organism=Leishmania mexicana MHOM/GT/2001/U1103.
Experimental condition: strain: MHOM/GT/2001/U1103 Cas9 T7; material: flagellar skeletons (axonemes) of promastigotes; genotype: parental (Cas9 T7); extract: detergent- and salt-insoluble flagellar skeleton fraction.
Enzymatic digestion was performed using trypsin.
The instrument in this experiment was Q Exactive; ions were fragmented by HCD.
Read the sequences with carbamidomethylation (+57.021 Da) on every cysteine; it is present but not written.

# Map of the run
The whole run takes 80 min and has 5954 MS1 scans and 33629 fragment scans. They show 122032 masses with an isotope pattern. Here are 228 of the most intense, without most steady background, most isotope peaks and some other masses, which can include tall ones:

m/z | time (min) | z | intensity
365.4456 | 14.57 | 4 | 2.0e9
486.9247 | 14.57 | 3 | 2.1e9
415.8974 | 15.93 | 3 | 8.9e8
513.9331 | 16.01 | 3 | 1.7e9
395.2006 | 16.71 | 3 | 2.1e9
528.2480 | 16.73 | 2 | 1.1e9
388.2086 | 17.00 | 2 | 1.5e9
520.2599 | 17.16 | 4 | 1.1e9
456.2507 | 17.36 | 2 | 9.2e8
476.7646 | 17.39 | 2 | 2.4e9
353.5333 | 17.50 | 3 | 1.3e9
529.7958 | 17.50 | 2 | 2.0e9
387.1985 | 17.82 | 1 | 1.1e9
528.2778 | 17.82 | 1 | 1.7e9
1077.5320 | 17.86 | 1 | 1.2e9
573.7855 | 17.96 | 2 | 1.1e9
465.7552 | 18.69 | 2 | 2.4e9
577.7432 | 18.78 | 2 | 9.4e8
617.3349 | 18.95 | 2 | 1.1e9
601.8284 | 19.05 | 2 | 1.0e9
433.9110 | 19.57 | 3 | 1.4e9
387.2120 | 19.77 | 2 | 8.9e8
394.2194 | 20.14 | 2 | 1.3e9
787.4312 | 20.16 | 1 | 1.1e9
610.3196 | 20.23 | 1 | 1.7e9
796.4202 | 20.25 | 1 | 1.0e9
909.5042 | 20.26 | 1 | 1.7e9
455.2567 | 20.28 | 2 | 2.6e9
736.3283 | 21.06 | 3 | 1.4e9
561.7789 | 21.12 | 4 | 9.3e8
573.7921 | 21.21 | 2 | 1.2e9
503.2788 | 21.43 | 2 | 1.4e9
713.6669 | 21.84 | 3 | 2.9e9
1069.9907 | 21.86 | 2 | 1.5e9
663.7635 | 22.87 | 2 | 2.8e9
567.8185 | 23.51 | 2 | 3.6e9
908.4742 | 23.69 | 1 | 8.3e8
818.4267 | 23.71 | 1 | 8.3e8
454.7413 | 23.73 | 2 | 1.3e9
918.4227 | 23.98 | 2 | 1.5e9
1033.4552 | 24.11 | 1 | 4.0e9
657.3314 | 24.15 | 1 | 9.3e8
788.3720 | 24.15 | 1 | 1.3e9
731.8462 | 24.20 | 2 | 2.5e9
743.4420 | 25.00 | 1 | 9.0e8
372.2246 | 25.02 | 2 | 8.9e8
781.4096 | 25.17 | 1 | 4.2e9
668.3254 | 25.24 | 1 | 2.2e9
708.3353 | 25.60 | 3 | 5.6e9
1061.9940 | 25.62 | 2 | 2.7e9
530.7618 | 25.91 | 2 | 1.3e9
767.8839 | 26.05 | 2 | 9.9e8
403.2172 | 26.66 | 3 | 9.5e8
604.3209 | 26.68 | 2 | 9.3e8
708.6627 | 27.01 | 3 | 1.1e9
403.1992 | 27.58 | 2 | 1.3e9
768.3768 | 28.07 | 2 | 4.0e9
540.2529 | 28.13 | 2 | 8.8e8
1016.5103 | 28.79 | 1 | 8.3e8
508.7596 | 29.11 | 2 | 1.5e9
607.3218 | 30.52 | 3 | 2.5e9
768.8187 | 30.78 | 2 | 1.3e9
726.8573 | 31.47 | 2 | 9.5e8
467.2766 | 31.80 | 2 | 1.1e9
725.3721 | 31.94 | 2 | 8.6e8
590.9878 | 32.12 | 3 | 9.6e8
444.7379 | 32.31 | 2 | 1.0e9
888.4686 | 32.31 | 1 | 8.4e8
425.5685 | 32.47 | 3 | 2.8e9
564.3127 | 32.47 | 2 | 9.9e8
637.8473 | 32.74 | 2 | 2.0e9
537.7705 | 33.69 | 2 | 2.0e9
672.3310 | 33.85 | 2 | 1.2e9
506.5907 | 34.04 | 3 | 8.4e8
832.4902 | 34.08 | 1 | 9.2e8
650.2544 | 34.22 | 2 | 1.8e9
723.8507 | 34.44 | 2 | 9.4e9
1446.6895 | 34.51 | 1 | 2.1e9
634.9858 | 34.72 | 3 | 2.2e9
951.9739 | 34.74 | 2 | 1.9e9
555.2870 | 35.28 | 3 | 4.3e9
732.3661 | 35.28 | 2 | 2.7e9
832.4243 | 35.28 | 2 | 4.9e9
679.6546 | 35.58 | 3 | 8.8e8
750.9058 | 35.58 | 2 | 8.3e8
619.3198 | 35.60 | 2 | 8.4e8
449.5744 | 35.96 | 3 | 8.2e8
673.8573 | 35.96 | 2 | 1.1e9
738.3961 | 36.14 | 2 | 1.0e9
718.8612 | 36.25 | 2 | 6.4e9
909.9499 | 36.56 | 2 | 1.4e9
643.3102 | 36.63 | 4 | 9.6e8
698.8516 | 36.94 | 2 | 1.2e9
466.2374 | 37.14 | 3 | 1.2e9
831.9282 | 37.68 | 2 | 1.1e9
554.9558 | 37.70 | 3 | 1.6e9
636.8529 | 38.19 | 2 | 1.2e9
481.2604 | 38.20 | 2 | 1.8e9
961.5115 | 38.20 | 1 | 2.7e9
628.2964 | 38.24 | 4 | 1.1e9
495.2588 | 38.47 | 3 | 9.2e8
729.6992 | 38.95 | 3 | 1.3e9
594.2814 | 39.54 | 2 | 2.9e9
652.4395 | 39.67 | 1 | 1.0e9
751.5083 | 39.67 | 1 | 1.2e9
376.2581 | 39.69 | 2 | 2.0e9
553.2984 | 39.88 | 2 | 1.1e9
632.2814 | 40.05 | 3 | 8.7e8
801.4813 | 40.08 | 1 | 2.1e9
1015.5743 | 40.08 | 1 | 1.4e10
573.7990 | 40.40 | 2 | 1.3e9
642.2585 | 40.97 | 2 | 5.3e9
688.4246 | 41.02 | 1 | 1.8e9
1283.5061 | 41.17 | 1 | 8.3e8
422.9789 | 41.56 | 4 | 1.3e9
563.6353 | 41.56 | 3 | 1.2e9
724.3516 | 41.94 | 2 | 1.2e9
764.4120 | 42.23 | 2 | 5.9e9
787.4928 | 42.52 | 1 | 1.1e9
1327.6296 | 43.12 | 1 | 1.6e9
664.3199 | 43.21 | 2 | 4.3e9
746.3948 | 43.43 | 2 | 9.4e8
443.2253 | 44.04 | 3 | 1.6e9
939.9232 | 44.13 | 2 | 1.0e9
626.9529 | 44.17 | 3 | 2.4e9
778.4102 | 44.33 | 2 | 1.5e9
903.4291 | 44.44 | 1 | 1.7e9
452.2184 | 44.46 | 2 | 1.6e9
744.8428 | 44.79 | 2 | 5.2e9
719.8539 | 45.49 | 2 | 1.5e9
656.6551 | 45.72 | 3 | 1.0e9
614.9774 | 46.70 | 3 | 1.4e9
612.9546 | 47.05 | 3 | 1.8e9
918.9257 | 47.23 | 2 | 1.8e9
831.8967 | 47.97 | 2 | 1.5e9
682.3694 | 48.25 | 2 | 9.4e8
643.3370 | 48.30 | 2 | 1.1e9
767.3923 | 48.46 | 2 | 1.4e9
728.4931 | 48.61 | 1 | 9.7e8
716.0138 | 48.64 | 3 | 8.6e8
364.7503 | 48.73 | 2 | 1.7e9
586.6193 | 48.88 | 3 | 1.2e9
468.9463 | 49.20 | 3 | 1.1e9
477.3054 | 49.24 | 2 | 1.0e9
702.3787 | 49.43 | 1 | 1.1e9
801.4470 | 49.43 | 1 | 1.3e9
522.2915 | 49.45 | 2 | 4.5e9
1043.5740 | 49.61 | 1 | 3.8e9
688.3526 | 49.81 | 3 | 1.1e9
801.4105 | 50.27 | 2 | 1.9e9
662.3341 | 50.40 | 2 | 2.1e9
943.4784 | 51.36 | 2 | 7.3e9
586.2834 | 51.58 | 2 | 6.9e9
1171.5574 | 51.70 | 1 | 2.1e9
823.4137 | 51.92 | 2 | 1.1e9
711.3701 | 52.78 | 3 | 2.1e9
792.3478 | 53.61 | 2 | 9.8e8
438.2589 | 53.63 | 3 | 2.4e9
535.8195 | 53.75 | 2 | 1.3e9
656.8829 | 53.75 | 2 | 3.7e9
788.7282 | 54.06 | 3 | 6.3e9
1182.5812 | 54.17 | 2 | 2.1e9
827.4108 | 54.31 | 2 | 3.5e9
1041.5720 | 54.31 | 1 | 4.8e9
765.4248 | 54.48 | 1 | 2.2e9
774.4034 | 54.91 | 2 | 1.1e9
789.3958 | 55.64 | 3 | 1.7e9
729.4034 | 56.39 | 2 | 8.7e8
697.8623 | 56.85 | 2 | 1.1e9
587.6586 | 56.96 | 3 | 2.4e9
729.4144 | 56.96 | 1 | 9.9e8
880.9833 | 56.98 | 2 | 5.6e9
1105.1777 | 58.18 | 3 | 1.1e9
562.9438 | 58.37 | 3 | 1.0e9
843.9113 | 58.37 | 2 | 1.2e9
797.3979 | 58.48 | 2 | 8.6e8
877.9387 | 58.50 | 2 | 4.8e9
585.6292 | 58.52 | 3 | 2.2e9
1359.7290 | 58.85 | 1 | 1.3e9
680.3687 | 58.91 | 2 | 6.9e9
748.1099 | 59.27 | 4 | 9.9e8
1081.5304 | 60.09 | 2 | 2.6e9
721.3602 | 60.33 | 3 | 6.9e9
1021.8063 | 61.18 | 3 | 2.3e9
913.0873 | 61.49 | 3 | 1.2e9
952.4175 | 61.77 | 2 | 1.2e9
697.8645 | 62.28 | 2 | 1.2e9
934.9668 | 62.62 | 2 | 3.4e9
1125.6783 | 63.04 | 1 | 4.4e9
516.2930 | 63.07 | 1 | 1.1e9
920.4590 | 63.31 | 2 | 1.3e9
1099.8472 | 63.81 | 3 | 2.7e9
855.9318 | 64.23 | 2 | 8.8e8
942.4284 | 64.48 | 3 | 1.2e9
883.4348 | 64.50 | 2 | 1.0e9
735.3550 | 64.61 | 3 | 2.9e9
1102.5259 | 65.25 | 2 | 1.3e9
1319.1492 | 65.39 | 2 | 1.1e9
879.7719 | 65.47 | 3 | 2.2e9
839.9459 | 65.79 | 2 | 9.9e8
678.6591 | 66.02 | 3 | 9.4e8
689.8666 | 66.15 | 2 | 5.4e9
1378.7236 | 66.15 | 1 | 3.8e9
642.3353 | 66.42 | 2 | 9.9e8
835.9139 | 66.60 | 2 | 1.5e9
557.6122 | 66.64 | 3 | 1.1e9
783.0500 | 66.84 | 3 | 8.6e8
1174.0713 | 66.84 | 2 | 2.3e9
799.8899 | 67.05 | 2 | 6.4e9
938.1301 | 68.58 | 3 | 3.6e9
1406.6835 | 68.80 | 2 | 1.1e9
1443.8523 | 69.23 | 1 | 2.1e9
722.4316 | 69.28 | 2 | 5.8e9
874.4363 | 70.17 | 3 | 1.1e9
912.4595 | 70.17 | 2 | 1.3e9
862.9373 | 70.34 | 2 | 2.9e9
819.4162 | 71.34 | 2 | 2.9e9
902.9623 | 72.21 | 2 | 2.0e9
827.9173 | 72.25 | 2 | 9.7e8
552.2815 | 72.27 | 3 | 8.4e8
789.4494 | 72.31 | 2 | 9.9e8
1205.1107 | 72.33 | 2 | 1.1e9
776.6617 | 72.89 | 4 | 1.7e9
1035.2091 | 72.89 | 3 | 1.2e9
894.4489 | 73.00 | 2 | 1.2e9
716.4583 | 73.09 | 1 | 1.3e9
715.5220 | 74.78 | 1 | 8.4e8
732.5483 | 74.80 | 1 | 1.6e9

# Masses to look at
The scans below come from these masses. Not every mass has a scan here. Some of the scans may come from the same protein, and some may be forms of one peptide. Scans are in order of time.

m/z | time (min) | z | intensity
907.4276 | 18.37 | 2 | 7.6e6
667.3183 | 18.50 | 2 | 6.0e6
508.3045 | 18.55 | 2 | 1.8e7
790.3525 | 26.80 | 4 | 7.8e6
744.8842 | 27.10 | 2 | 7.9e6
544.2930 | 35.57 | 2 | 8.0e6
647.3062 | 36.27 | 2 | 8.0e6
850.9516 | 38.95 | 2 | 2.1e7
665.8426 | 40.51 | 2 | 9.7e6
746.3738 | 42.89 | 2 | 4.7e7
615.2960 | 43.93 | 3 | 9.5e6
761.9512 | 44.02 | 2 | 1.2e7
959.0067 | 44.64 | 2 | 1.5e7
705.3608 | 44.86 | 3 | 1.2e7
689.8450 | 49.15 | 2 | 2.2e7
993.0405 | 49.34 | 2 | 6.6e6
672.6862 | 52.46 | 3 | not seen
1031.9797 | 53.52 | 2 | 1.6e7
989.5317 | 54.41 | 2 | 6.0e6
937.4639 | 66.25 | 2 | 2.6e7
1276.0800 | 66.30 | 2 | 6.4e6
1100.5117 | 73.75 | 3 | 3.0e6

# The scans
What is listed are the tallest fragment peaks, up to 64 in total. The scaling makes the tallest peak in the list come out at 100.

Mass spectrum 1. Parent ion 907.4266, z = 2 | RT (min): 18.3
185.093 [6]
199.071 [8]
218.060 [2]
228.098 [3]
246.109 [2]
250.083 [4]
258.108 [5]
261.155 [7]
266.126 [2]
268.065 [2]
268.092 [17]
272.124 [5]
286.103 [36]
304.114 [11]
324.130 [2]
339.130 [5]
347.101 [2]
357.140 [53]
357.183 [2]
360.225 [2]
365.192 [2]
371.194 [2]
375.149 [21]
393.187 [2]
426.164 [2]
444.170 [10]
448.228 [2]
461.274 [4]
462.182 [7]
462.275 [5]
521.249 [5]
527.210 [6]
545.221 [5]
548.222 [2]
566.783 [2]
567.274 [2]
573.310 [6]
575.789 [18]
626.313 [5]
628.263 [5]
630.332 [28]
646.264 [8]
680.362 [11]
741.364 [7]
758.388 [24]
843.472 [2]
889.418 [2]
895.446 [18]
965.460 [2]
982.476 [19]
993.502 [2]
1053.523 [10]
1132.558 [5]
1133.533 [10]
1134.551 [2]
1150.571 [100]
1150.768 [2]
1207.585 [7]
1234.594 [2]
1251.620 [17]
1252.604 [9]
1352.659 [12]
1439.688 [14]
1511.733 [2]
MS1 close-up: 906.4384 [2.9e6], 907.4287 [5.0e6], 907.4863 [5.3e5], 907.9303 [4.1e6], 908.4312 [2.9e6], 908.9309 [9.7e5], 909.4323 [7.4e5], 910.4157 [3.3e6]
Fragment matches: y7 = 573.310; y8 = 630.332; y9 = 758.388; y10 = 895.446; y10++ = 448.228; y11 = 982.476; y12 = 1053.523; y13 = 1150.571; y13++ = 575.789; y14 = 1251.620; y14++ = 626.313; y15 = 1352.659; y16 = 1439.688; b3 = 304.114; b4 = 375.149; b5 = 462.182; y9-NH3 = 741.364; y11-NH3 = 965.460; y13-H2O = 1132.558; y13-NH3 = 1133.533; y13-H2O++ = 566.783; y13-NH3++ = 567.274; y14-NH3 = 1234.594; b2-H2O = 199.071; b3-H2O = 286.103; b4-H2O = 357.140; b5-H2O = 444.170; b6-H2O = 545.221; b7-H2O = 646.264; internal-SSA-H2O = 228.098; internal-SSA = 246.109; internal-HQ = 266.126; internal-TTPA = 371.194; internal-PASH = 393.187; internal-PASHQ = 521.249
Suggested sequence: (+42.01)-SSSASTTPASHQGGGGGGIR (confidence 99%)
Protein: Transmembrane protein (LMXM_31_3290, E9B3B2)

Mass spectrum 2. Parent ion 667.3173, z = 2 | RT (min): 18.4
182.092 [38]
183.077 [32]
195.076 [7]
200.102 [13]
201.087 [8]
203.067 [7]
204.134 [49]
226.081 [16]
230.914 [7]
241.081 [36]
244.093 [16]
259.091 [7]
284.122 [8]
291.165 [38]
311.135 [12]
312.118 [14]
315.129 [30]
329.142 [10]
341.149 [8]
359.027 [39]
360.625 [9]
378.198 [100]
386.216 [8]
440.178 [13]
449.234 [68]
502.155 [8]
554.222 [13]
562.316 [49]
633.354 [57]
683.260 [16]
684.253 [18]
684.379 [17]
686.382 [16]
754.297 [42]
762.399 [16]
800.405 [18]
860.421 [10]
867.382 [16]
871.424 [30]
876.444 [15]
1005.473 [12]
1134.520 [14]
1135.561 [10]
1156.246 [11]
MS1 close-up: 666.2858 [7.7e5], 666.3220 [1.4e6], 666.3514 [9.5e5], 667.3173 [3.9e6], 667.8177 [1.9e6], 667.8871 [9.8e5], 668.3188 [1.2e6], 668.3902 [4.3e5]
Fragment matches: y2 = 204.134; y3 = 291.165; y4 = 378.198; y5 = 449.234; y6 = 562.316; y7 = 633.354; y8 = 762.399; y9 = 876.444; y10 = 1005.473; y11 = 1134.520; b2 = 200.102; b3 = 329.142; b2-H2O = 182.092; b2-NH3 = 183.077; b3-H2O = 311.135; b3-NH3 = 312.118; b4-H2O = 440.178; b5-H2O = 554.222; b6-H2O = 683.260; b6-NH3 = 684.253; b7-H2O = 754.297; b8-H2O = 867.382; internal-AE = 201.087; internal-EN-H2O = 226.081; internal-EE-H2O = 241.081; internal-EN = 244.093; internal-EE = 259.091; internal-NEA = 315.129
Suggested sequence: QAEENEALASSGK (confidence 99%)
Protein: Uncharacterized protein (LMXM_26_1300, E9AYA9)

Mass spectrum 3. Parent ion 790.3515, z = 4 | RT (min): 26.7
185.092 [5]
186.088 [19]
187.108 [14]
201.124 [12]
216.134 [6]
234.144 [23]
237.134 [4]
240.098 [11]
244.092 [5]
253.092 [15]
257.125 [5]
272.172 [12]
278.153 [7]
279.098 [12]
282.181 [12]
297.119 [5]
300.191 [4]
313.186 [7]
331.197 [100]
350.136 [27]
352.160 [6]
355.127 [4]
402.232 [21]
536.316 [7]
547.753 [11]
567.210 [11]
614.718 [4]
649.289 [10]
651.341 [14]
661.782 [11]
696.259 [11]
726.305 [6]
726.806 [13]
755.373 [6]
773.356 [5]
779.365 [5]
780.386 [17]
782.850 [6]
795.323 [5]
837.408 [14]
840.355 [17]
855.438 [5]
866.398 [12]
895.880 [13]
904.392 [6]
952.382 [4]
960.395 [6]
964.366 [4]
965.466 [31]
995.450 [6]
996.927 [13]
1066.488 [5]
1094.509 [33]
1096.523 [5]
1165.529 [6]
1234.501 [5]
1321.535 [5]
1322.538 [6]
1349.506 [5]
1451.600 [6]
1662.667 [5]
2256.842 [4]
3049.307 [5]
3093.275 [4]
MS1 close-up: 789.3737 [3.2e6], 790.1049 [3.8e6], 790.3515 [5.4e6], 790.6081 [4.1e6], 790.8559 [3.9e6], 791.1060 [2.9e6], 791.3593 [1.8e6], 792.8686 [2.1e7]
Fragment matches: y2 = 234.144; y3 = 331.197; y4 = 402.232; y6 = 649.289; y12 = 1322.538; y12++ = 661.782; y13 = 1451.600; y13++ = 726.305; y14++ = 782.850; y15++ = 840.355; y16++ = 904.392; y18++ = 996.927; b2 = 187.108; b3 = 300.191; b5 = 536.316; b6 = 651.341; b7 = 780.386; b8 = 837.408; b9 = 965.466; b10 = 1094.509; b10++ = 547.753; b11 = 1165.529; y2-H2O = 216.134; y3-H2O = 313.186; y7-NH3++ = 352.160; y15-NH3 = 1662.667; y16-NH3++ = 895.880; b3-H2O = 282.181; internal-PS = 185.092; internal-GQ = 186.088; internal-SI = 201.124; internal-VH = 237.134; internal-QD = 244.092; internal-HD = 253.092; internal-QQ = 257.125; y13++ iso1 = 726.806
Suggested sequence: VSIVHDEGQEAGQQDIENDRCGASCAPSK via the M+1 peak (confidence 98%)
Protein: Uncharacterized protein (LMXM_31_1900, E9B2W8)

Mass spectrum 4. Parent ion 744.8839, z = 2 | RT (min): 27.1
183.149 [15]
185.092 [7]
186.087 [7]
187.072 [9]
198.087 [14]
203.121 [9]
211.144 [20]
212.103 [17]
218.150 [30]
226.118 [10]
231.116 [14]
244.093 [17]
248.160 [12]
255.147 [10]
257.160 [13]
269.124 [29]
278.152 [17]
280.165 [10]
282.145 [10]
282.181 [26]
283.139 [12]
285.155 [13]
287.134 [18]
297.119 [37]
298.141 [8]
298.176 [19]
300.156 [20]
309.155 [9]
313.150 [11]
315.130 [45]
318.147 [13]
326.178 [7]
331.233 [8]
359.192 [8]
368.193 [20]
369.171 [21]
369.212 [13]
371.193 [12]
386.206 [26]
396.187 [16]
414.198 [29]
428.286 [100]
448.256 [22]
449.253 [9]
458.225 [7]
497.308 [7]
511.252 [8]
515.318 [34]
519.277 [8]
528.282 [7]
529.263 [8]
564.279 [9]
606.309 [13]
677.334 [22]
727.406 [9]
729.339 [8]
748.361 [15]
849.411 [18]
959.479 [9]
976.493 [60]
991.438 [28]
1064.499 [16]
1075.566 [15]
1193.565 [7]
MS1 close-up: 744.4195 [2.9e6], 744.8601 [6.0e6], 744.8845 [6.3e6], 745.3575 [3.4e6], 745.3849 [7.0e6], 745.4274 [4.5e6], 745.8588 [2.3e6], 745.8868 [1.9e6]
Fragment matches: y2 = 248.160; y5 = 519.277; y6 = 606.309; y10 = 976.493; y11 = 1075.566; b2 = 187.072; b3 = 244.093; b4 = 315.130; b5 = 414.198; y3-H2O = 359.192; b4-H2O = 297.119; b5-H2O = 396.187; a4 = 287.134; a5 = 386.206; internal-GGA = 186.087; internal-VPT-H2O = 280.165; internal-PTT-H2O = 282.145; internal-GGAV = 285.155; internal-VPT = 298.176; internal-PTT = 300.156; internal-PTTA = 371.193; internal-PTTAS = 458.225; internal-PTTASA = 529.263
Suggested sequence: EGGAVVPTTASAAETK (confidence 99%)
Protein: Uncharacterized protein (LMXM_05_1190, E9AKM5)

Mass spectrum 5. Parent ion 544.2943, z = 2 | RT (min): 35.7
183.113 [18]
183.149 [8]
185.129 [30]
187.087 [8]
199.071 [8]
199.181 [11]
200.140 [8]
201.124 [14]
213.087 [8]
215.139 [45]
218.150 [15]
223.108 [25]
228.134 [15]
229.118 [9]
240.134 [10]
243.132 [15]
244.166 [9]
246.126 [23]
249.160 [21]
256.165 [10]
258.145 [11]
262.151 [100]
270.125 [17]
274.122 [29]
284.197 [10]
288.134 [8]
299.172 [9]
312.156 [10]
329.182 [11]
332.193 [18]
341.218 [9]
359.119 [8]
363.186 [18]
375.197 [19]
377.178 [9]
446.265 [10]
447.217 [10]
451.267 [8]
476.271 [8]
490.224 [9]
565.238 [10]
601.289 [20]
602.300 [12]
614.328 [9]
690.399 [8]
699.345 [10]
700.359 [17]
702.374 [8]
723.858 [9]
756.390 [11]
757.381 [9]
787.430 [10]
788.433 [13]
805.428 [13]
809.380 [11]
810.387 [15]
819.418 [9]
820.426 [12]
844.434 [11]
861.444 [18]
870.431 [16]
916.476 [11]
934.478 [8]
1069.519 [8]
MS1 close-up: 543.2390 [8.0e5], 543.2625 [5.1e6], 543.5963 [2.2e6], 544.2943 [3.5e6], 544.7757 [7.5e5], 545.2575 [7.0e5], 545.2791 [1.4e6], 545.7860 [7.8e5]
Fragment matches: no assignments
Suggested sequence: none found

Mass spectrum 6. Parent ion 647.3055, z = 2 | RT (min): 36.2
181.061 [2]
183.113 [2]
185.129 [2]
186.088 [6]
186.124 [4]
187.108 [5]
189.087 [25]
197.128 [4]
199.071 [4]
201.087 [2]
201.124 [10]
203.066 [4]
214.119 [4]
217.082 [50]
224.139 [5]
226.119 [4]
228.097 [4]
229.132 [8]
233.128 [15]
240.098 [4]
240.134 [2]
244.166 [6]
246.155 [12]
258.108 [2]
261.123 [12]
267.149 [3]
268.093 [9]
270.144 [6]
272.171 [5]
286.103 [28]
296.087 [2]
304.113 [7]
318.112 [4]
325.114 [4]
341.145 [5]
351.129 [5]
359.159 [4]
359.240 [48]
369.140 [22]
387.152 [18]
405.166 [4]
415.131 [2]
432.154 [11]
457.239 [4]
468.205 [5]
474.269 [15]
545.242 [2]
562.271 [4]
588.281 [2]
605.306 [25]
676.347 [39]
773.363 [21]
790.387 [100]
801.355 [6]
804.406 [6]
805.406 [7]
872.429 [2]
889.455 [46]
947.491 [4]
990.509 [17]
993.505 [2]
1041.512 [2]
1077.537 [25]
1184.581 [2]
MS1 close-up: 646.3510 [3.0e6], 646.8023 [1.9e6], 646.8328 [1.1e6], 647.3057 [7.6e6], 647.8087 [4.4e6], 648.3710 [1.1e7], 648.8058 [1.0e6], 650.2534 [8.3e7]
Fragment matches: y2 = 246.155; y3 = 359.240; y4 = 474.269; y5 = 605.306; y6 = 676.347; y7 = 790.387; y8 = 889.455; y9 = 990.509; y10 = 1077.537; b2 = 217.082; b3 = 304.113; b4 = 405.166; y2-NH3 = 229.132; y4-NH3 = 457.239; y5-NH3 = 588.281; y7-NH3 = 773.363; y8-NH3 = 872.429; b2-H2O = 199.071; b3-H2O = 286.103; b4-H2O = 387.152; a2 = 189.087; internal-TV-H2O = 183.113; internal-IA = 185.129; internal-NA = 186.088; internal-VN-CO = 186.124; internal-TV = 201.124; internal-DS = 203.066; internal-VN = 214.119; internal-AMD = 318.112; internal-NAMD = 432.154
Suggested sequence: TDSTVNAMDIAR (confidence 90%)
Protein: Mitochondrial ATP-dependent zinc metallopeptidase (LMXM_36_2710, E9AT49)

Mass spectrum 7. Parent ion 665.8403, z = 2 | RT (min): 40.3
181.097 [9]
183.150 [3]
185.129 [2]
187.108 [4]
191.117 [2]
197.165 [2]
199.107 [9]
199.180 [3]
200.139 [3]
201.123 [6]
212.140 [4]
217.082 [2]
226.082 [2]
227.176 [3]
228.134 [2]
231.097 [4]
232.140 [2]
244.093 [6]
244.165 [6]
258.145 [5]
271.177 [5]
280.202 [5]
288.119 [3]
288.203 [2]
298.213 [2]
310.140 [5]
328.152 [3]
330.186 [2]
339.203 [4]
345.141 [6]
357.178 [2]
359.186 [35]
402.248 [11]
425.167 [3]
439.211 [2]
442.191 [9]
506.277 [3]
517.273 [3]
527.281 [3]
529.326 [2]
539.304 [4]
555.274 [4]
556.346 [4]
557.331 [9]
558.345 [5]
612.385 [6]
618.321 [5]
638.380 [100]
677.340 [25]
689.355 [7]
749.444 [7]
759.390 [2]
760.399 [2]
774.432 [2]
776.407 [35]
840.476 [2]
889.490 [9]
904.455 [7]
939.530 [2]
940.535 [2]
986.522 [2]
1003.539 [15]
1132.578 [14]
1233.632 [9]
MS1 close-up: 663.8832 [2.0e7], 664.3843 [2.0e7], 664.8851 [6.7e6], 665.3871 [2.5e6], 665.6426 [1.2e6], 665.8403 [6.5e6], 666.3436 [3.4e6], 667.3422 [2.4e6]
Fragment matches: y2 = 288.203; y4 = 506.277; y6 = 677.340; y7 = 776.407; y8 = 889.490; y9 = 1003.539; y10 = 1132.578; y11 = 1233.632; b2 = 199.107; b3 = 328.152; b4 = 442.191; b5 = 555.274; y2-NH3 = 271.177; y7-NH3 = 759.390; y9-NH3 = 986.522; b2-H2O = 181.097; b3-H2O = 310.140; b4-NH3 = 425.167; a5 = 527.281; internal-TEN = 345.141; internal-ENI = 357.178
Suggested sequence: PTENIVGNSMIR (confidence 99%)
Protein: Cation-transporting ATPase (LMXM_07_1050, E9ALC3)

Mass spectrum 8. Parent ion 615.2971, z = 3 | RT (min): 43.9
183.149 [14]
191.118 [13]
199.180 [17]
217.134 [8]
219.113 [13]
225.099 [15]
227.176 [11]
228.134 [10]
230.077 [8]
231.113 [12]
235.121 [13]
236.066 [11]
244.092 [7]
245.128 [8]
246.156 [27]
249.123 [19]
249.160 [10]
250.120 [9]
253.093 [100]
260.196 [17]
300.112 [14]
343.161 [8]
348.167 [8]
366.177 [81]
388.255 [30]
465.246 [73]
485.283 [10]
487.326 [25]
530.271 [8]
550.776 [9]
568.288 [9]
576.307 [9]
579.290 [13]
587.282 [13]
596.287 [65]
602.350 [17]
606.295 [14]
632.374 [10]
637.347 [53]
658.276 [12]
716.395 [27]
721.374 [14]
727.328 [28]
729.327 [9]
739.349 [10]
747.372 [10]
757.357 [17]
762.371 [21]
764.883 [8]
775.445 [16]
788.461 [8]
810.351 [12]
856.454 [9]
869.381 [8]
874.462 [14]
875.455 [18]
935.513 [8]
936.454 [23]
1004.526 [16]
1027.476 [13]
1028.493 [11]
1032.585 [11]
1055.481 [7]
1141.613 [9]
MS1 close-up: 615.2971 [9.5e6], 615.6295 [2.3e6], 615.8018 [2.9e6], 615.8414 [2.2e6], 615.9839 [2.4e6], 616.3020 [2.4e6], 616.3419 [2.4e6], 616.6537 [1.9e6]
Fragment matches: y2 = 260.196; y4 = 388.255; y5 = 487.326; y6 = 602.350; y7 = 716.395; y9 = 874.462; b2 = 253.093; b3 = 366.177; b4 = 465.246; b5 = 596.287; b6 = 727.328; y9-H2O = 856.454; y11-H2O = 1028.493; b3-H2O = 348.167; a2 = 225.099; a5 = 568.288; internal-VGA = 228.134; internal-ND = 230.077; internal-AGD = 244.092; internal-DVGA = 343.161
Suggested sequence: DHIVMMAGDGTNDVGALK (confidence 99%)
Protein: Cation-transporting ATPase (LMXM_07_1050, E9ALC3)

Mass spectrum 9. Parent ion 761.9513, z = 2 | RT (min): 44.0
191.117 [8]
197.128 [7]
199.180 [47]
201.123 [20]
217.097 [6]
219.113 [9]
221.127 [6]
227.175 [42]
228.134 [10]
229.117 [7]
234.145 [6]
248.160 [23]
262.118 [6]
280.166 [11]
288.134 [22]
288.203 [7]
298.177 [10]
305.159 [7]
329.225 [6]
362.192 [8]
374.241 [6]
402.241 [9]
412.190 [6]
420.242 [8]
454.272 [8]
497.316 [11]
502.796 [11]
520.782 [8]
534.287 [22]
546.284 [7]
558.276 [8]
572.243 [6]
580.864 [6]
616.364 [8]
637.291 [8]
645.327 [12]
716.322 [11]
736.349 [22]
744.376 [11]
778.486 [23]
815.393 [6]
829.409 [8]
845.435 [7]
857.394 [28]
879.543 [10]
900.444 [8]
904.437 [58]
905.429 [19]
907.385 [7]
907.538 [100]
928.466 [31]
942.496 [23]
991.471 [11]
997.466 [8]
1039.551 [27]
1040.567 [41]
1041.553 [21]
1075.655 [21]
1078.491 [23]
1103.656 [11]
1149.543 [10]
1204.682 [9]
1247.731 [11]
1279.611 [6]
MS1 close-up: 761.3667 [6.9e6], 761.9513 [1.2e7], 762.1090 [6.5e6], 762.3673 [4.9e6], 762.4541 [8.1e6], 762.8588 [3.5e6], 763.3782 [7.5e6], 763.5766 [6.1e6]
Fragment matches: y2 = 248.160; y4 = 420.242; y6 = 616.364; b2 = 228.134; b4 = 497.316; b7 = 778.486; b8 = 907.538; b8++ = 454.272; b9++ = 502.796; b10 = 1103.656; b11 = 1204.682; y4-H2O = 402.241; a8 = 879.543; a10 = 1075.655; internal-PVT-H2O = 280.166; internal-PVT = 298.177
Suggested sequence: LNLRPALEPVTATK (confidence 99%)
Protein: Uncharacterized protein (LMXM_05_1190, E9AKM5)

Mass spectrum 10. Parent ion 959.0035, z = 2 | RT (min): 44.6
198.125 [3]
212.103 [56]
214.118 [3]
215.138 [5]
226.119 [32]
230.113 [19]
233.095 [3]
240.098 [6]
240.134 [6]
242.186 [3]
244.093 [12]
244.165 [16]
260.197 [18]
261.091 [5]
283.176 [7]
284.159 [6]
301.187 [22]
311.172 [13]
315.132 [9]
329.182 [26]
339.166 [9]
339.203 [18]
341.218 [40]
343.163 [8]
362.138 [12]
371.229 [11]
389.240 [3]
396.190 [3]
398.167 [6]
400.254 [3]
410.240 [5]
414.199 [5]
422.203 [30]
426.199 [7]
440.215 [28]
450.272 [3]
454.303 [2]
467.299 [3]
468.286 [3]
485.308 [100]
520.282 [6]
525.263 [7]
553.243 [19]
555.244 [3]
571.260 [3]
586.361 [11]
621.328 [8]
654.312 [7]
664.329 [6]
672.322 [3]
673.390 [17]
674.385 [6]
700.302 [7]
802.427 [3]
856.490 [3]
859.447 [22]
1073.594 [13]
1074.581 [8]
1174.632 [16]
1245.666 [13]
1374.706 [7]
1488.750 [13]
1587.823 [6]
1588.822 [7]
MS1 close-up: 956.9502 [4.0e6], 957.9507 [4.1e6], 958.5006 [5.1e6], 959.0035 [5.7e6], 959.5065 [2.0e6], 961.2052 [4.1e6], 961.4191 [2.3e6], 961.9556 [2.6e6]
Fragment matches: y2 = 260.197; y4 = 485.308; y5 = 586.361; y6 = 673.390; y7 = 802.427; y8 = 859.447; y10 = 1073.594; y11 = 1174.632; y12 = 1245.666; y13 = 1374.706; y14 = 1488.750; y15 = 1587.823; b3 = 230.113; b4 = 329.182; y2-H2O = 242.186; y3-NH3 = 371.229; y4-H2O = 467.299; y4-NH3 = 468.286; b3-H2O = 212.103; b4-H2O = 311.172; b5-H2O = 410.240; b6-NH3 = 525.263; b7-NH3 = 654.312; a4 = 301.187; internal-PQ-CO = 198.125; internal-VN = 214.118; internal-TL = 215.138; internal-PQ = 226.119; internal-NE = 244.093; internal-NEA = 315.132; internal-PQL = 339.203; internal-VNE = 343.163; internal-VNEA = 414.199; y15 iso1 = 1588.822
Suggested sequence: GTAVVNEATLTGESTPQLK via the M+1 peak (confidence 99%)
Protein: Cation-transporting ATPase (LMXM_07_1050, E9ALC3)

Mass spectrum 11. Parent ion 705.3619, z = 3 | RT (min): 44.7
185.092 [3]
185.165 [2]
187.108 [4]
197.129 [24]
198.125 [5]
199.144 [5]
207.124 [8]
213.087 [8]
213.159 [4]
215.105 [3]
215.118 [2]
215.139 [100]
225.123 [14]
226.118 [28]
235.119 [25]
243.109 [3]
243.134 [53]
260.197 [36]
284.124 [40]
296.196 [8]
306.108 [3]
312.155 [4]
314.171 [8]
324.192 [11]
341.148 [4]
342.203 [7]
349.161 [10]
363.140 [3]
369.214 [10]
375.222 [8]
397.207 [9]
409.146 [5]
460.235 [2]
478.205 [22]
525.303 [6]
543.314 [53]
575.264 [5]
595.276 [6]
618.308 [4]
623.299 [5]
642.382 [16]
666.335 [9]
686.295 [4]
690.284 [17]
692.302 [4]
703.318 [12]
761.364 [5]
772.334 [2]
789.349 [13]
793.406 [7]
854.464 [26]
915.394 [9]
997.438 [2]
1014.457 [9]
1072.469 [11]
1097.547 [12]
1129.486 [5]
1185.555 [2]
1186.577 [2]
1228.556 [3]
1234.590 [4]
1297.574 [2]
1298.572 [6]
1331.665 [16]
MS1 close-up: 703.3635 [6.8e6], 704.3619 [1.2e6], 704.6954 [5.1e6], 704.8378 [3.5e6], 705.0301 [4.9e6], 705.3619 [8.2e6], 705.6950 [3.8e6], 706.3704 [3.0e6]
Fragment matches: y2 = 260.197; y3 = 375.222; y5 = 543.314; y6 = 642.382; y8 = 854.464; y10 = 1097.547; y11 = 1234.590; y12 = 1331.665; y12++ = 666.335; b2 = 243.134; b3 = 342.203; y4-NH3++ = 215.118; y5-H2O = 525.303; b2-H2O = 225.123; b3-H2O = 324.192; a2 = 215.139; internal-DP-CO = 185.092; internal-LV-CO = 185.165; internal-VD-CO = 187.108; internal-VP = 197.129; internal-PQ-CO = 198.125; internal-VV = 199.144; internal-PH-CO = 207.124; internal-DP = 213.087; internal-LV = 213.159; internal-VD = 215.105; internal-PQ = 226.118; internal-PH = 235.119; internal-PAD = 284.124; internal-VDP = 312.155; internal-VVD = 314.171; internal-DPQ = 341.148; internal-PHN = 349.161; internal-PADL = 397.207; internal-PHNE = 478.205; internal-PDVPAD = 595.276; internal-PHNEPD = 690.284; internal-PQPHNE = 703.318
Suggested sequence: ELVVDPQPHNEPDVPADLK via the M+2 peak (confidence 99%)
Protein: Cation-transporting ATPase (LMXM_07_1050, E9ALC3)

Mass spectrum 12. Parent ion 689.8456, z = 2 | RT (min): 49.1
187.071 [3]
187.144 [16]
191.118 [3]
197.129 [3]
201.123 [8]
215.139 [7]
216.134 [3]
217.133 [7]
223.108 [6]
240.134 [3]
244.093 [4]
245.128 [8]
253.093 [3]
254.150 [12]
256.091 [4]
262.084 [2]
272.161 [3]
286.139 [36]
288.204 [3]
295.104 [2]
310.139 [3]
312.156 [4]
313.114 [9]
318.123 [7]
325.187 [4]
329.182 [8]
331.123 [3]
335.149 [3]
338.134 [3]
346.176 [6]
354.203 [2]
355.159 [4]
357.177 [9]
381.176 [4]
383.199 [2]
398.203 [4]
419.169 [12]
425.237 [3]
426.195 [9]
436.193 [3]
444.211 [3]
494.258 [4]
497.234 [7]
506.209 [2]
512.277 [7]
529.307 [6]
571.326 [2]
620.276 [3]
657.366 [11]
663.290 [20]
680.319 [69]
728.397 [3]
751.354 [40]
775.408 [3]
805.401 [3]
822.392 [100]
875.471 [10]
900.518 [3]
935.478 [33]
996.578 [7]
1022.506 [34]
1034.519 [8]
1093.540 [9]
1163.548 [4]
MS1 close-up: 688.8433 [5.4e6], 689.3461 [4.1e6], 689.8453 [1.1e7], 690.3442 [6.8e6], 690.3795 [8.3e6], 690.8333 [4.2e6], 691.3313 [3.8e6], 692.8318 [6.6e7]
Fragment matches: y2 = 335.149; y3 = 436.193; y5 = 680.319; y6 = 751.354; y7 = 822.392; y8 = 935.478; y9 = 1022.506; y10 = 1093.540; b3 = 286.139; b4 = 357.177; b5 = 444.211; y2-NH3 = 318.123; y3-NH3 = 419.169; y5-NH3 = 663.290; b5-H2O = 426.195; a4 = 329.182; internal-DA = 187.071; internal-SI = 201.123; internal-PF-CO = 217.133; internal-AAP = 240.134; internal-GDA = 244.093; internal-PF = 245.128; internal-ASI-H2O = 254.150; internal-TC = 262.084; internal-ASI = 272.161; internal-GDAS = 331.123; internal-PFT = 346.176; internal-PFTC = 506.209
Suggested sequence: LGDASIAAPFTCR (confidence 99%)
Protein: Cation-transporting ATPase (LMXM_07_1050, E9ALC3)

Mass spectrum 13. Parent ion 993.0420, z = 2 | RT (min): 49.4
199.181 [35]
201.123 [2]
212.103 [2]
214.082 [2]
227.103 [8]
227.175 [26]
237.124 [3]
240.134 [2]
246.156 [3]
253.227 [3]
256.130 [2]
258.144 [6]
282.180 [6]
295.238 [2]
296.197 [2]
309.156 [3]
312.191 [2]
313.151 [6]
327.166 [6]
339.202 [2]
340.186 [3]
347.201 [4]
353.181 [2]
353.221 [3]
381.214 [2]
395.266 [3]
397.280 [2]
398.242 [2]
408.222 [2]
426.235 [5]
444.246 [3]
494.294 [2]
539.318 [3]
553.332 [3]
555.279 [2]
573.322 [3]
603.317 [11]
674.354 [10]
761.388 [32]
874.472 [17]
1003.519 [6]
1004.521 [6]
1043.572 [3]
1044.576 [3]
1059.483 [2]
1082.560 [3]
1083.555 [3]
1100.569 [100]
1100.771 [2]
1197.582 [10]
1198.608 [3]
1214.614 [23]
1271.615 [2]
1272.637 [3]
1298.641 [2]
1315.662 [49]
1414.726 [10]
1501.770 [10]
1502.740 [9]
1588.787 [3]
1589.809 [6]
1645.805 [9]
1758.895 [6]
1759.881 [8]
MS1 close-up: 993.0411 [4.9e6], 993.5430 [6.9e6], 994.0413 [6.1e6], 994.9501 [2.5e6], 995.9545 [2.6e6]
Fragment matches: y2 = 246.156; y3 = 347.201; y6 = 603.317; y7 = 674.354; y8 = 761.388; y9 = 874.472; y10 = 1003.519; y11 = 1100.569; y12 = 1214.614; y13 = 1315.662; y14 = 1414.726; y15 = 1501.770; y16 = 1588.787; y17 = 1645.805; y18 = 1758.895; b2 = 227.175; b4 = 397.280; y11-H2O = 1082.560; y12-NH3 = 1197.582; y13-NH3 = 1298.641; b6-H2O = 553.332; a2 = 199.181; internal-VT = 201.123; internal-NP = 212.103; internal-PE = 227.103; internal-LGS-H2O = 240.134; internal-LGS = 258.144; internal-TNP = 313.151; internal-PEI = 340.186; internal-PEISAG = 555.279; y10 iso1 = 1004.521; y11-H2O iso1 = 1083.555
Suggested sequence: LILGSSVTNPEISAGAQTAR (confidence 99%)
Protein: Uncharacterized protein (LMXM_31_1900, E9B2W8)

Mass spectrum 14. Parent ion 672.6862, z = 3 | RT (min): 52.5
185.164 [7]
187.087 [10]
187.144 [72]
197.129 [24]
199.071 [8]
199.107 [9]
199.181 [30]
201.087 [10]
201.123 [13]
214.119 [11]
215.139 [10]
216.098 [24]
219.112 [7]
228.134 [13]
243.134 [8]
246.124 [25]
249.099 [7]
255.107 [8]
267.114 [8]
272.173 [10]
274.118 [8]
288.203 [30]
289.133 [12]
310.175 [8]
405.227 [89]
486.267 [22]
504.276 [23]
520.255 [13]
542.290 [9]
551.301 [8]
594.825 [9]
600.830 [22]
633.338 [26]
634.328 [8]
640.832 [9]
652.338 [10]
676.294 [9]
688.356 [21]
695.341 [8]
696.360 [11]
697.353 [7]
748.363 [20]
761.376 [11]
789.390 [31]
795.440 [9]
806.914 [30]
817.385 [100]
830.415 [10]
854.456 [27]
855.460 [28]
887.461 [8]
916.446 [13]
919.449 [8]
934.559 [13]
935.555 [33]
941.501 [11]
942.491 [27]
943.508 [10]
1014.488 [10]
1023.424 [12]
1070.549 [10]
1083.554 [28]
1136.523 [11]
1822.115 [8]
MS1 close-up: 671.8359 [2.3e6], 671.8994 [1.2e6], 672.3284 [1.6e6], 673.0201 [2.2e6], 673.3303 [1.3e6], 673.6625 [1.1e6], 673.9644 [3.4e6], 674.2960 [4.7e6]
Fragment matches: y3 = 405.227; y4 = 520.255; y5 = 633.338; y6 = 748.363; b2 = 215.139; b4 = 486.267; b7 = 817.385; b8 = 916.446; y2-NH3 = 289.133; y9-NH3 = 1083.554; b2-H2O = 197.129; a2 = 187.144; a7 = 789.390; internal-AE = 201.087
Suggested sequence: TLRDMAEVPVRDIDVMR (confidence 99%)
Protein: Cation-transporting ATPase (LMXM_07_1050, E9ALC3)

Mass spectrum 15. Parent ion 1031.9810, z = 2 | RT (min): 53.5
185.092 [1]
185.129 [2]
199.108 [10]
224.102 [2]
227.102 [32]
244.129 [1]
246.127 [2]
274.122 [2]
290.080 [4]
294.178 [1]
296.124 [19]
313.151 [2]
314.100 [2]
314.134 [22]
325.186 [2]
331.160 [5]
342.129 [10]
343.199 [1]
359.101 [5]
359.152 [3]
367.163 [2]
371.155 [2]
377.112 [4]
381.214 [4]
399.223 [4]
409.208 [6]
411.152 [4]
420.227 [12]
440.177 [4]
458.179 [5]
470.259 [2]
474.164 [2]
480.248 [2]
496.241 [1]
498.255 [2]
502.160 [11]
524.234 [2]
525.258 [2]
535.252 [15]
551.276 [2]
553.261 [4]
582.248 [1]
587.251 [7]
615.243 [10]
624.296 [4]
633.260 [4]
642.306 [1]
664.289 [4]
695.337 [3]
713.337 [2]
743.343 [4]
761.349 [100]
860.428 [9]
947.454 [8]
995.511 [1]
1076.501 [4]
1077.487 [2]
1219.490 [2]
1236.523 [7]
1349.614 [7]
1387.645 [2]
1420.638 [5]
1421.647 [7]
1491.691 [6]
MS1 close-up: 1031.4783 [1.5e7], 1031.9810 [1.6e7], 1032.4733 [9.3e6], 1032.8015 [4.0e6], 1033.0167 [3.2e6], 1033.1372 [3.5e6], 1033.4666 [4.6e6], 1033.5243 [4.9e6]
Fragment matches: y3 = 420.227; y4 = 535.252; y5 = 664.289; y6 = 761.349; y7 = 860.428; y8 = 947.454; y9 = 1076.501; y10 = 1236.523; y11 = 1349.614; y12 = 1420.638; y13 = 1491.691; b4 = 371.155; b5 = 458.179; b7 = 642.306; b8 = 713.337; y6-H2O = 743.343; y10-NH3 = 1219.490; b3-H2O = 224.102; b5-H2O = 440.177; b6-H2O = 553.261; b7-H2O = 624.296; b8-H2O = 695.337; internal-SP = 185.092; internal-IA = 185.129; internal-PE-CO = 199.108; internal-PE = 227.102; internal-LC-CO = 246.127; internal-LC = 274.122; internal-CE = 290.080; internal-SPE-H2O = 296.124; internal-SPE = 314.134; internal-PED = 342.129; internal-SIAA = 343.199; internal-CES-H2O = 359.101; internal-CES = 377.112; internal-PESIA = 498.255; internal-PEDC = 502.160; internal-PEDCL = 615.243; y12 iso1 = 1421.647
Suggested sequence: GSPESIAALCESVPEDCLK via the M+1 peak (confidence 99%)
Protein: Cation-transporting ATPase (LMXM_07_1050, E9ALC3)

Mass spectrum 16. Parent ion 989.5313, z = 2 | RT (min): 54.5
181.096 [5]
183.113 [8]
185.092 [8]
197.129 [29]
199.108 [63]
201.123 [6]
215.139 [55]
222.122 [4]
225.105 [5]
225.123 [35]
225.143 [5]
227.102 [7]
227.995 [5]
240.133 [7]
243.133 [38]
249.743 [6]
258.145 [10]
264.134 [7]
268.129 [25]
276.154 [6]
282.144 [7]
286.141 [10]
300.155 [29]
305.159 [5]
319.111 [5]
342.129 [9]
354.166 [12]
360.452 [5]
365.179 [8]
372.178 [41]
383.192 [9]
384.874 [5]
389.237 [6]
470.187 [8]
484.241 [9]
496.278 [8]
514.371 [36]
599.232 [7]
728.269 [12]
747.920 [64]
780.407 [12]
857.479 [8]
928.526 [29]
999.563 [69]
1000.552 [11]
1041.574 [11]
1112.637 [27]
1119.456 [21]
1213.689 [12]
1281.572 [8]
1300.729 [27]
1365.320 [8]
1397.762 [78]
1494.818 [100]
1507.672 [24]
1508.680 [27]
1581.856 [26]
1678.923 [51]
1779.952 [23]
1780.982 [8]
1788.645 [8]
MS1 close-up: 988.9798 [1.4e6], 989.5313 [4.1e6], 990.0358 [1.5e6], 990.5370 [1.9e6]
Fragment matches: y4 = 514.371; y7 = 857.479; y8 = 928.526; y9 = 999.563; y10 = 1112.637; y11 = 1213.689; y12 = 1300.729; y13 = 1397.762; y14 = 1494.818; y14++ = 747.920; y15 = 1581.856; y16 = 1678.923; y17 = 1779.952; b2 = 199.108; b3 = 300.155; b5 = 484.241; b2-H2O = 181.096; b3-H2O = 282.144; internal-PS = 185.092; internal-TI-H2O = 197.129; internal-TI = 215.139; internal-TPS-H2O = 268.129; internal-TPS = 286.141; internal-PTPS = 383.192; internal-PPSTI = 496.278
Suggested sequence: TPTPSPPSTIAANNDLILR (confidence 99%)
Protein: Uncharacterized protein (LMXM_05_1190, E9AKM5)

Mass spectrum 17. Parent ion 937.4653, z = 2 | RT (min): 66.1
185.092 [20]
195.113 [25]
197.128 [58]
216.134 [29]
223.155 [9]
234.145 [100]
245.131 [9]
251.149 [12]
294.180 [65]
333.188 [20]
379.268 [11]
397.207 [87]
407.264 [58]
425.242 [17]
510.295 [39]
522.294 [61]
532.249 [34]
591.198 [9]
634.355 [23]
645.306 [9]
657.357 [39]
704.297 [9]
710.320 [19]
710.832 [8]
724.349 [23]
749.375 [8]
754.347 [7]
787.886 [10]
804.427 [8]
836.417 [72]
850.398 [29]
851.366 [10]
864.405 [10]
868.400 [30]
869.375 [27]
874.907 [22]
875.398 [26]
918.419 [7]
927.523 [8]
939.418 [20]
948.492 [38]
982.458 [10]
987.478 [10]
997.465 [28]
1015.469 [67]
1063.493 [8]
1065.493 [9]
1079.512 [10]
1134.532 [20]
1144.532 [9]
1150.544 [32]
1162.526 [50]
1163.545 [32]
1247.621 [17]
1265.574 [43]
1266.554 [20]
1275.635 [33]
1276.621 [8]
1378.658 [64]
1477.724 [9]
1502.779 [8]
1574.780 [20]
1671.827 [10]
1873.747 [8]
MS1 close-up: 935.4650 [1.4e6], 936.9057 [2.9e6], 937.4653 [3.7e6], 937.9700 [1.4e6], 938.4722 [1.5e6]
Fragment matches: no assignments
Suggested sequence: unassigned

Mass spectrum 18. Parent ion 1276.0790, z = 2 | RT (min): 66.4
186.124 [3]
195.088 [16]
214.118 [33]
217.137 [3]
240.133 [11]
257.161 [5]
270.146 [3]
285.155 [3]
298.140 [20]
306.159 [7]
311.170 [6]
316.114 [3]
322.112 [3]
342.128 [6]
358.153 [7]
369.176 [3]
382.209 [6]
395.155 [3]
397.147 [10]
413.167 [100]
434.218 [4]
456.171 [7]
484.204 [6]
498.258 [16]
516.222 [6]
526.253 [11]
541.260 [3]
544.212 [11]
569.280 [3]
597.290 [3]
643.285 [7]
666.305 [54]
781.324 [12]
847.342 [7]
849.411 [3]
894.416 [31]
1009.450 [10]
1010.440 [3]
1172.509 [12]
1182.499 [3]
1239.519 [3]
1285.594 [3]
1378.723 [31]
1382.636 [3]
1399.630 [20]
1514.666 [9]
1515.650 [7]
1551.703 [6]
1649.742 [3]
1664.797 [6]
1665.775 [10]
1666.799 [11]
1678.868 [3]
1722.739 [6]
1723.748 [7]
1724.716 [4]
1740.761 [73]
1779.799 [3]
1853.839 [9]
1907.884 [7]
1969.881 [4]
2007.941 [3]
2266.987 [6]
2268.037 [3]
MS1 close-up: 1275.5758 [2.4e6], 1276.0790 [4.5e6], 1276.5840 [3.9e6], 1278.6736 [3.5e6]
Fragment matches: y2 = 306.159; y5 = 666.305; y6 = 781.324; y7 = 894.416; y8 = 1009.450; y9 = 1172.509; y10 = 1285.594; y11 = 1399.630; y12 = 1514.666; y14 = 1740.761; y15 = 1853.839; b3 = 214.118; b4 = 285.155; b5 = 382.209; y14-H2O = 1722.739; y14-NH3 = 1723.748; a3 = 186.124; a4 = 257.161; internal-AAP = 240.133; internal-PAE = 298.140; internal-AAAP = 311.170; internal-AED = 316.114; internal-PED = 342.128; internal-APAE = 369.176; internal-PAED = 413.167; internal-PEDN = 456.171; internal-PAEDI = 526.253
Suggested sequence: AAAAPAEDIPEDNLYDIDSCLMR via the M+1 peak (confidence 99%)
Protein: Uncharacterized protein (LMXM_05_1190, E9AKM5)

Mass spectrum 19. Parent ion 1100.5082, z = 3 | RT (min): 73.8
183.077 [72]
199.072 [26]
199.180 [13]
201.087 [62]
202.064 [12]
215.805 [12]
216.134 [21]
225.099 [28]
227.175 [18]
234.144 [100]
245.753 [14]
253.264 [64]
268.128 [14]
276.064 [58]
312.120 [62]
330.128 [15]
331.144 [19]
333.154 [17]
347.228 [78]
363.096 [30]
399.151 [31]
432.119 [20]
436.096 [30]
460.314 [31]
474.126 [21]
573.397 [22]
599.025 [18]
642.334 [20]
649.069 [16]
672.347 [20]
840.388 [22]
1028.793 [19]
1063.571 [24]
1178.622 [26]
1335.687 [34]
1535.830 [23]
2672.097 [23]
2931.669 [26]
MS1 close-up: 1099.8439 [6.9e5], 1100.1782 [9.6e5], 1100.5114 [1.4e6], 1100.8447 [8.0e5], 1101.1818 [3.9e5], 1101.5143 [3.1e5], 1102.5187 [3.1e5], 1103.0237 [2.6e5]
Fragment matches: no assignments
Suggested sequence: not identified

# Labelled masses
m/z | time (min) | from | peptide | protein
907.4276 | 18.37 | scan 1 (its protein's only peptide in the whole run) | (+42.01)-SSSASTTPASHQGGGGGGIR | Transmembrane protein (E9B3B2) (rests on one peptide)
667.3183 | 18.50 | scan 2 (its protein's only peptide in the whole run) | QAEENEALASSGK | Uncharacterized protein (E9AYA9) (rests on one peptide)
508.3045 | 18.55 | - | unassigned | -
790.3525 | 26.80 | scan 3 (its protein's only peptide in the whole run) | VSIVHDEGQEAGQQDIENDRCGASCAPSK via the M+1 peak | Uncharacterized protein (E9B2W8) (rests on one peptide)
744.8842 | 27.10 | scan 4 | EGGAVVPTTASAAETK | Uncharacterized protein (E9AKM5)
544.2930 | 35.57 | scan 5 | unassigned | -
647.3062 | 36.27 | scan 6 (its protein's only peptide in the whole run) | TDSTVNAMDIAR | Mitochondrial ATP-dependent zinc metallopeptidase (E9AT49) (rests on one peptide)
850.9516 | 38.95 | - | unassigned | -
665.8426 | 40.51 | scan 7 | PTENIVGNSMIR | Cation-transporting ATPase (E9ALC3)
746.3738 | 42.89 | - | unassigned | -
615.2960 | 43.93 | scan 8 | DHIVMMAGDGTNDVGALK | Cation-transporting ATPase (E9ALC3)
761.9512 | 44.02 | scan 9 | LNLRPALEPVTATK | Uncharacterized protein (E9AKM5)
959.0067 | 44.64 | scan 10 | GTAVVNEATLTGESTPQLK via the M+1 peak | Cation-transporting ATPase (E9ALC3)
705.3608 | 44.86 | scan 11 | ELVVDPQPHNEPDVPADLK via the M+2 peak | Cation-transporting ATPase (E9ALC3)
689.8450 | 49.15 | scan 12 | LGDASIAAPFTCR | Cation-transporting ATPase (E9ALC3)
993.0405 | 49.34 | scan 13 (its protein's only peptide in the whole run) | LILGSSVTNPEISAGAQTAR | Uncharacterized protein (E9B2W8) (rests on one peptide)
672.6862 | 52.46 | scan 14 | TLRDMAEVPVRDIDVMR | Cation-transporting ATPase (E9ALC3)
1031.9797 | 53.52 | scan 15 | GSPESIAALCESVPEDCLK via the M+1 peak | Cation-transporting ATPase (E9ALC3)
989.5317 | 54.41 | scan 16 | TPTPSPPSTIAANNDLILR | Uncharacterized protein (E9AKM5)
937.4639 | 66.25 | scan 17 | unassigned | -
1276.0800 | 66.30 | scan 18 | AAAAPAEDIPEDNLYDIDSCLMR via the M+1 peak | Uncharacterized protein (E9AKM5)
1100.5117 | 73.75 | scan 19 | unassigned | -

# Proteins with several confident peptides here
- Scans 3 and 13: 2 peptides of Uncharacterized protein (LMXM_31_1900, E9B2W8). These scans cover residues 285-333 of its 606 residues.
- Scans 4, 9, 16 and 18: 4 peptides of Uncharacterized protein (LMXM_05_1190, E9AKM5). These scans cover residues 638-651, 830-852, 1030-1048 and 1294-1309 of its 1957 residues.
- Scans 7, 8, 10, 11, 12, 14 and 15: 7 peptides of Cation-transporting ATPase (LMXM_07_1050, E9ALC3). These scans cover residues 2-13, 255-271, 306-324, 630-648, 842-859, 881-899 and 994-1006 of its 1244 residues.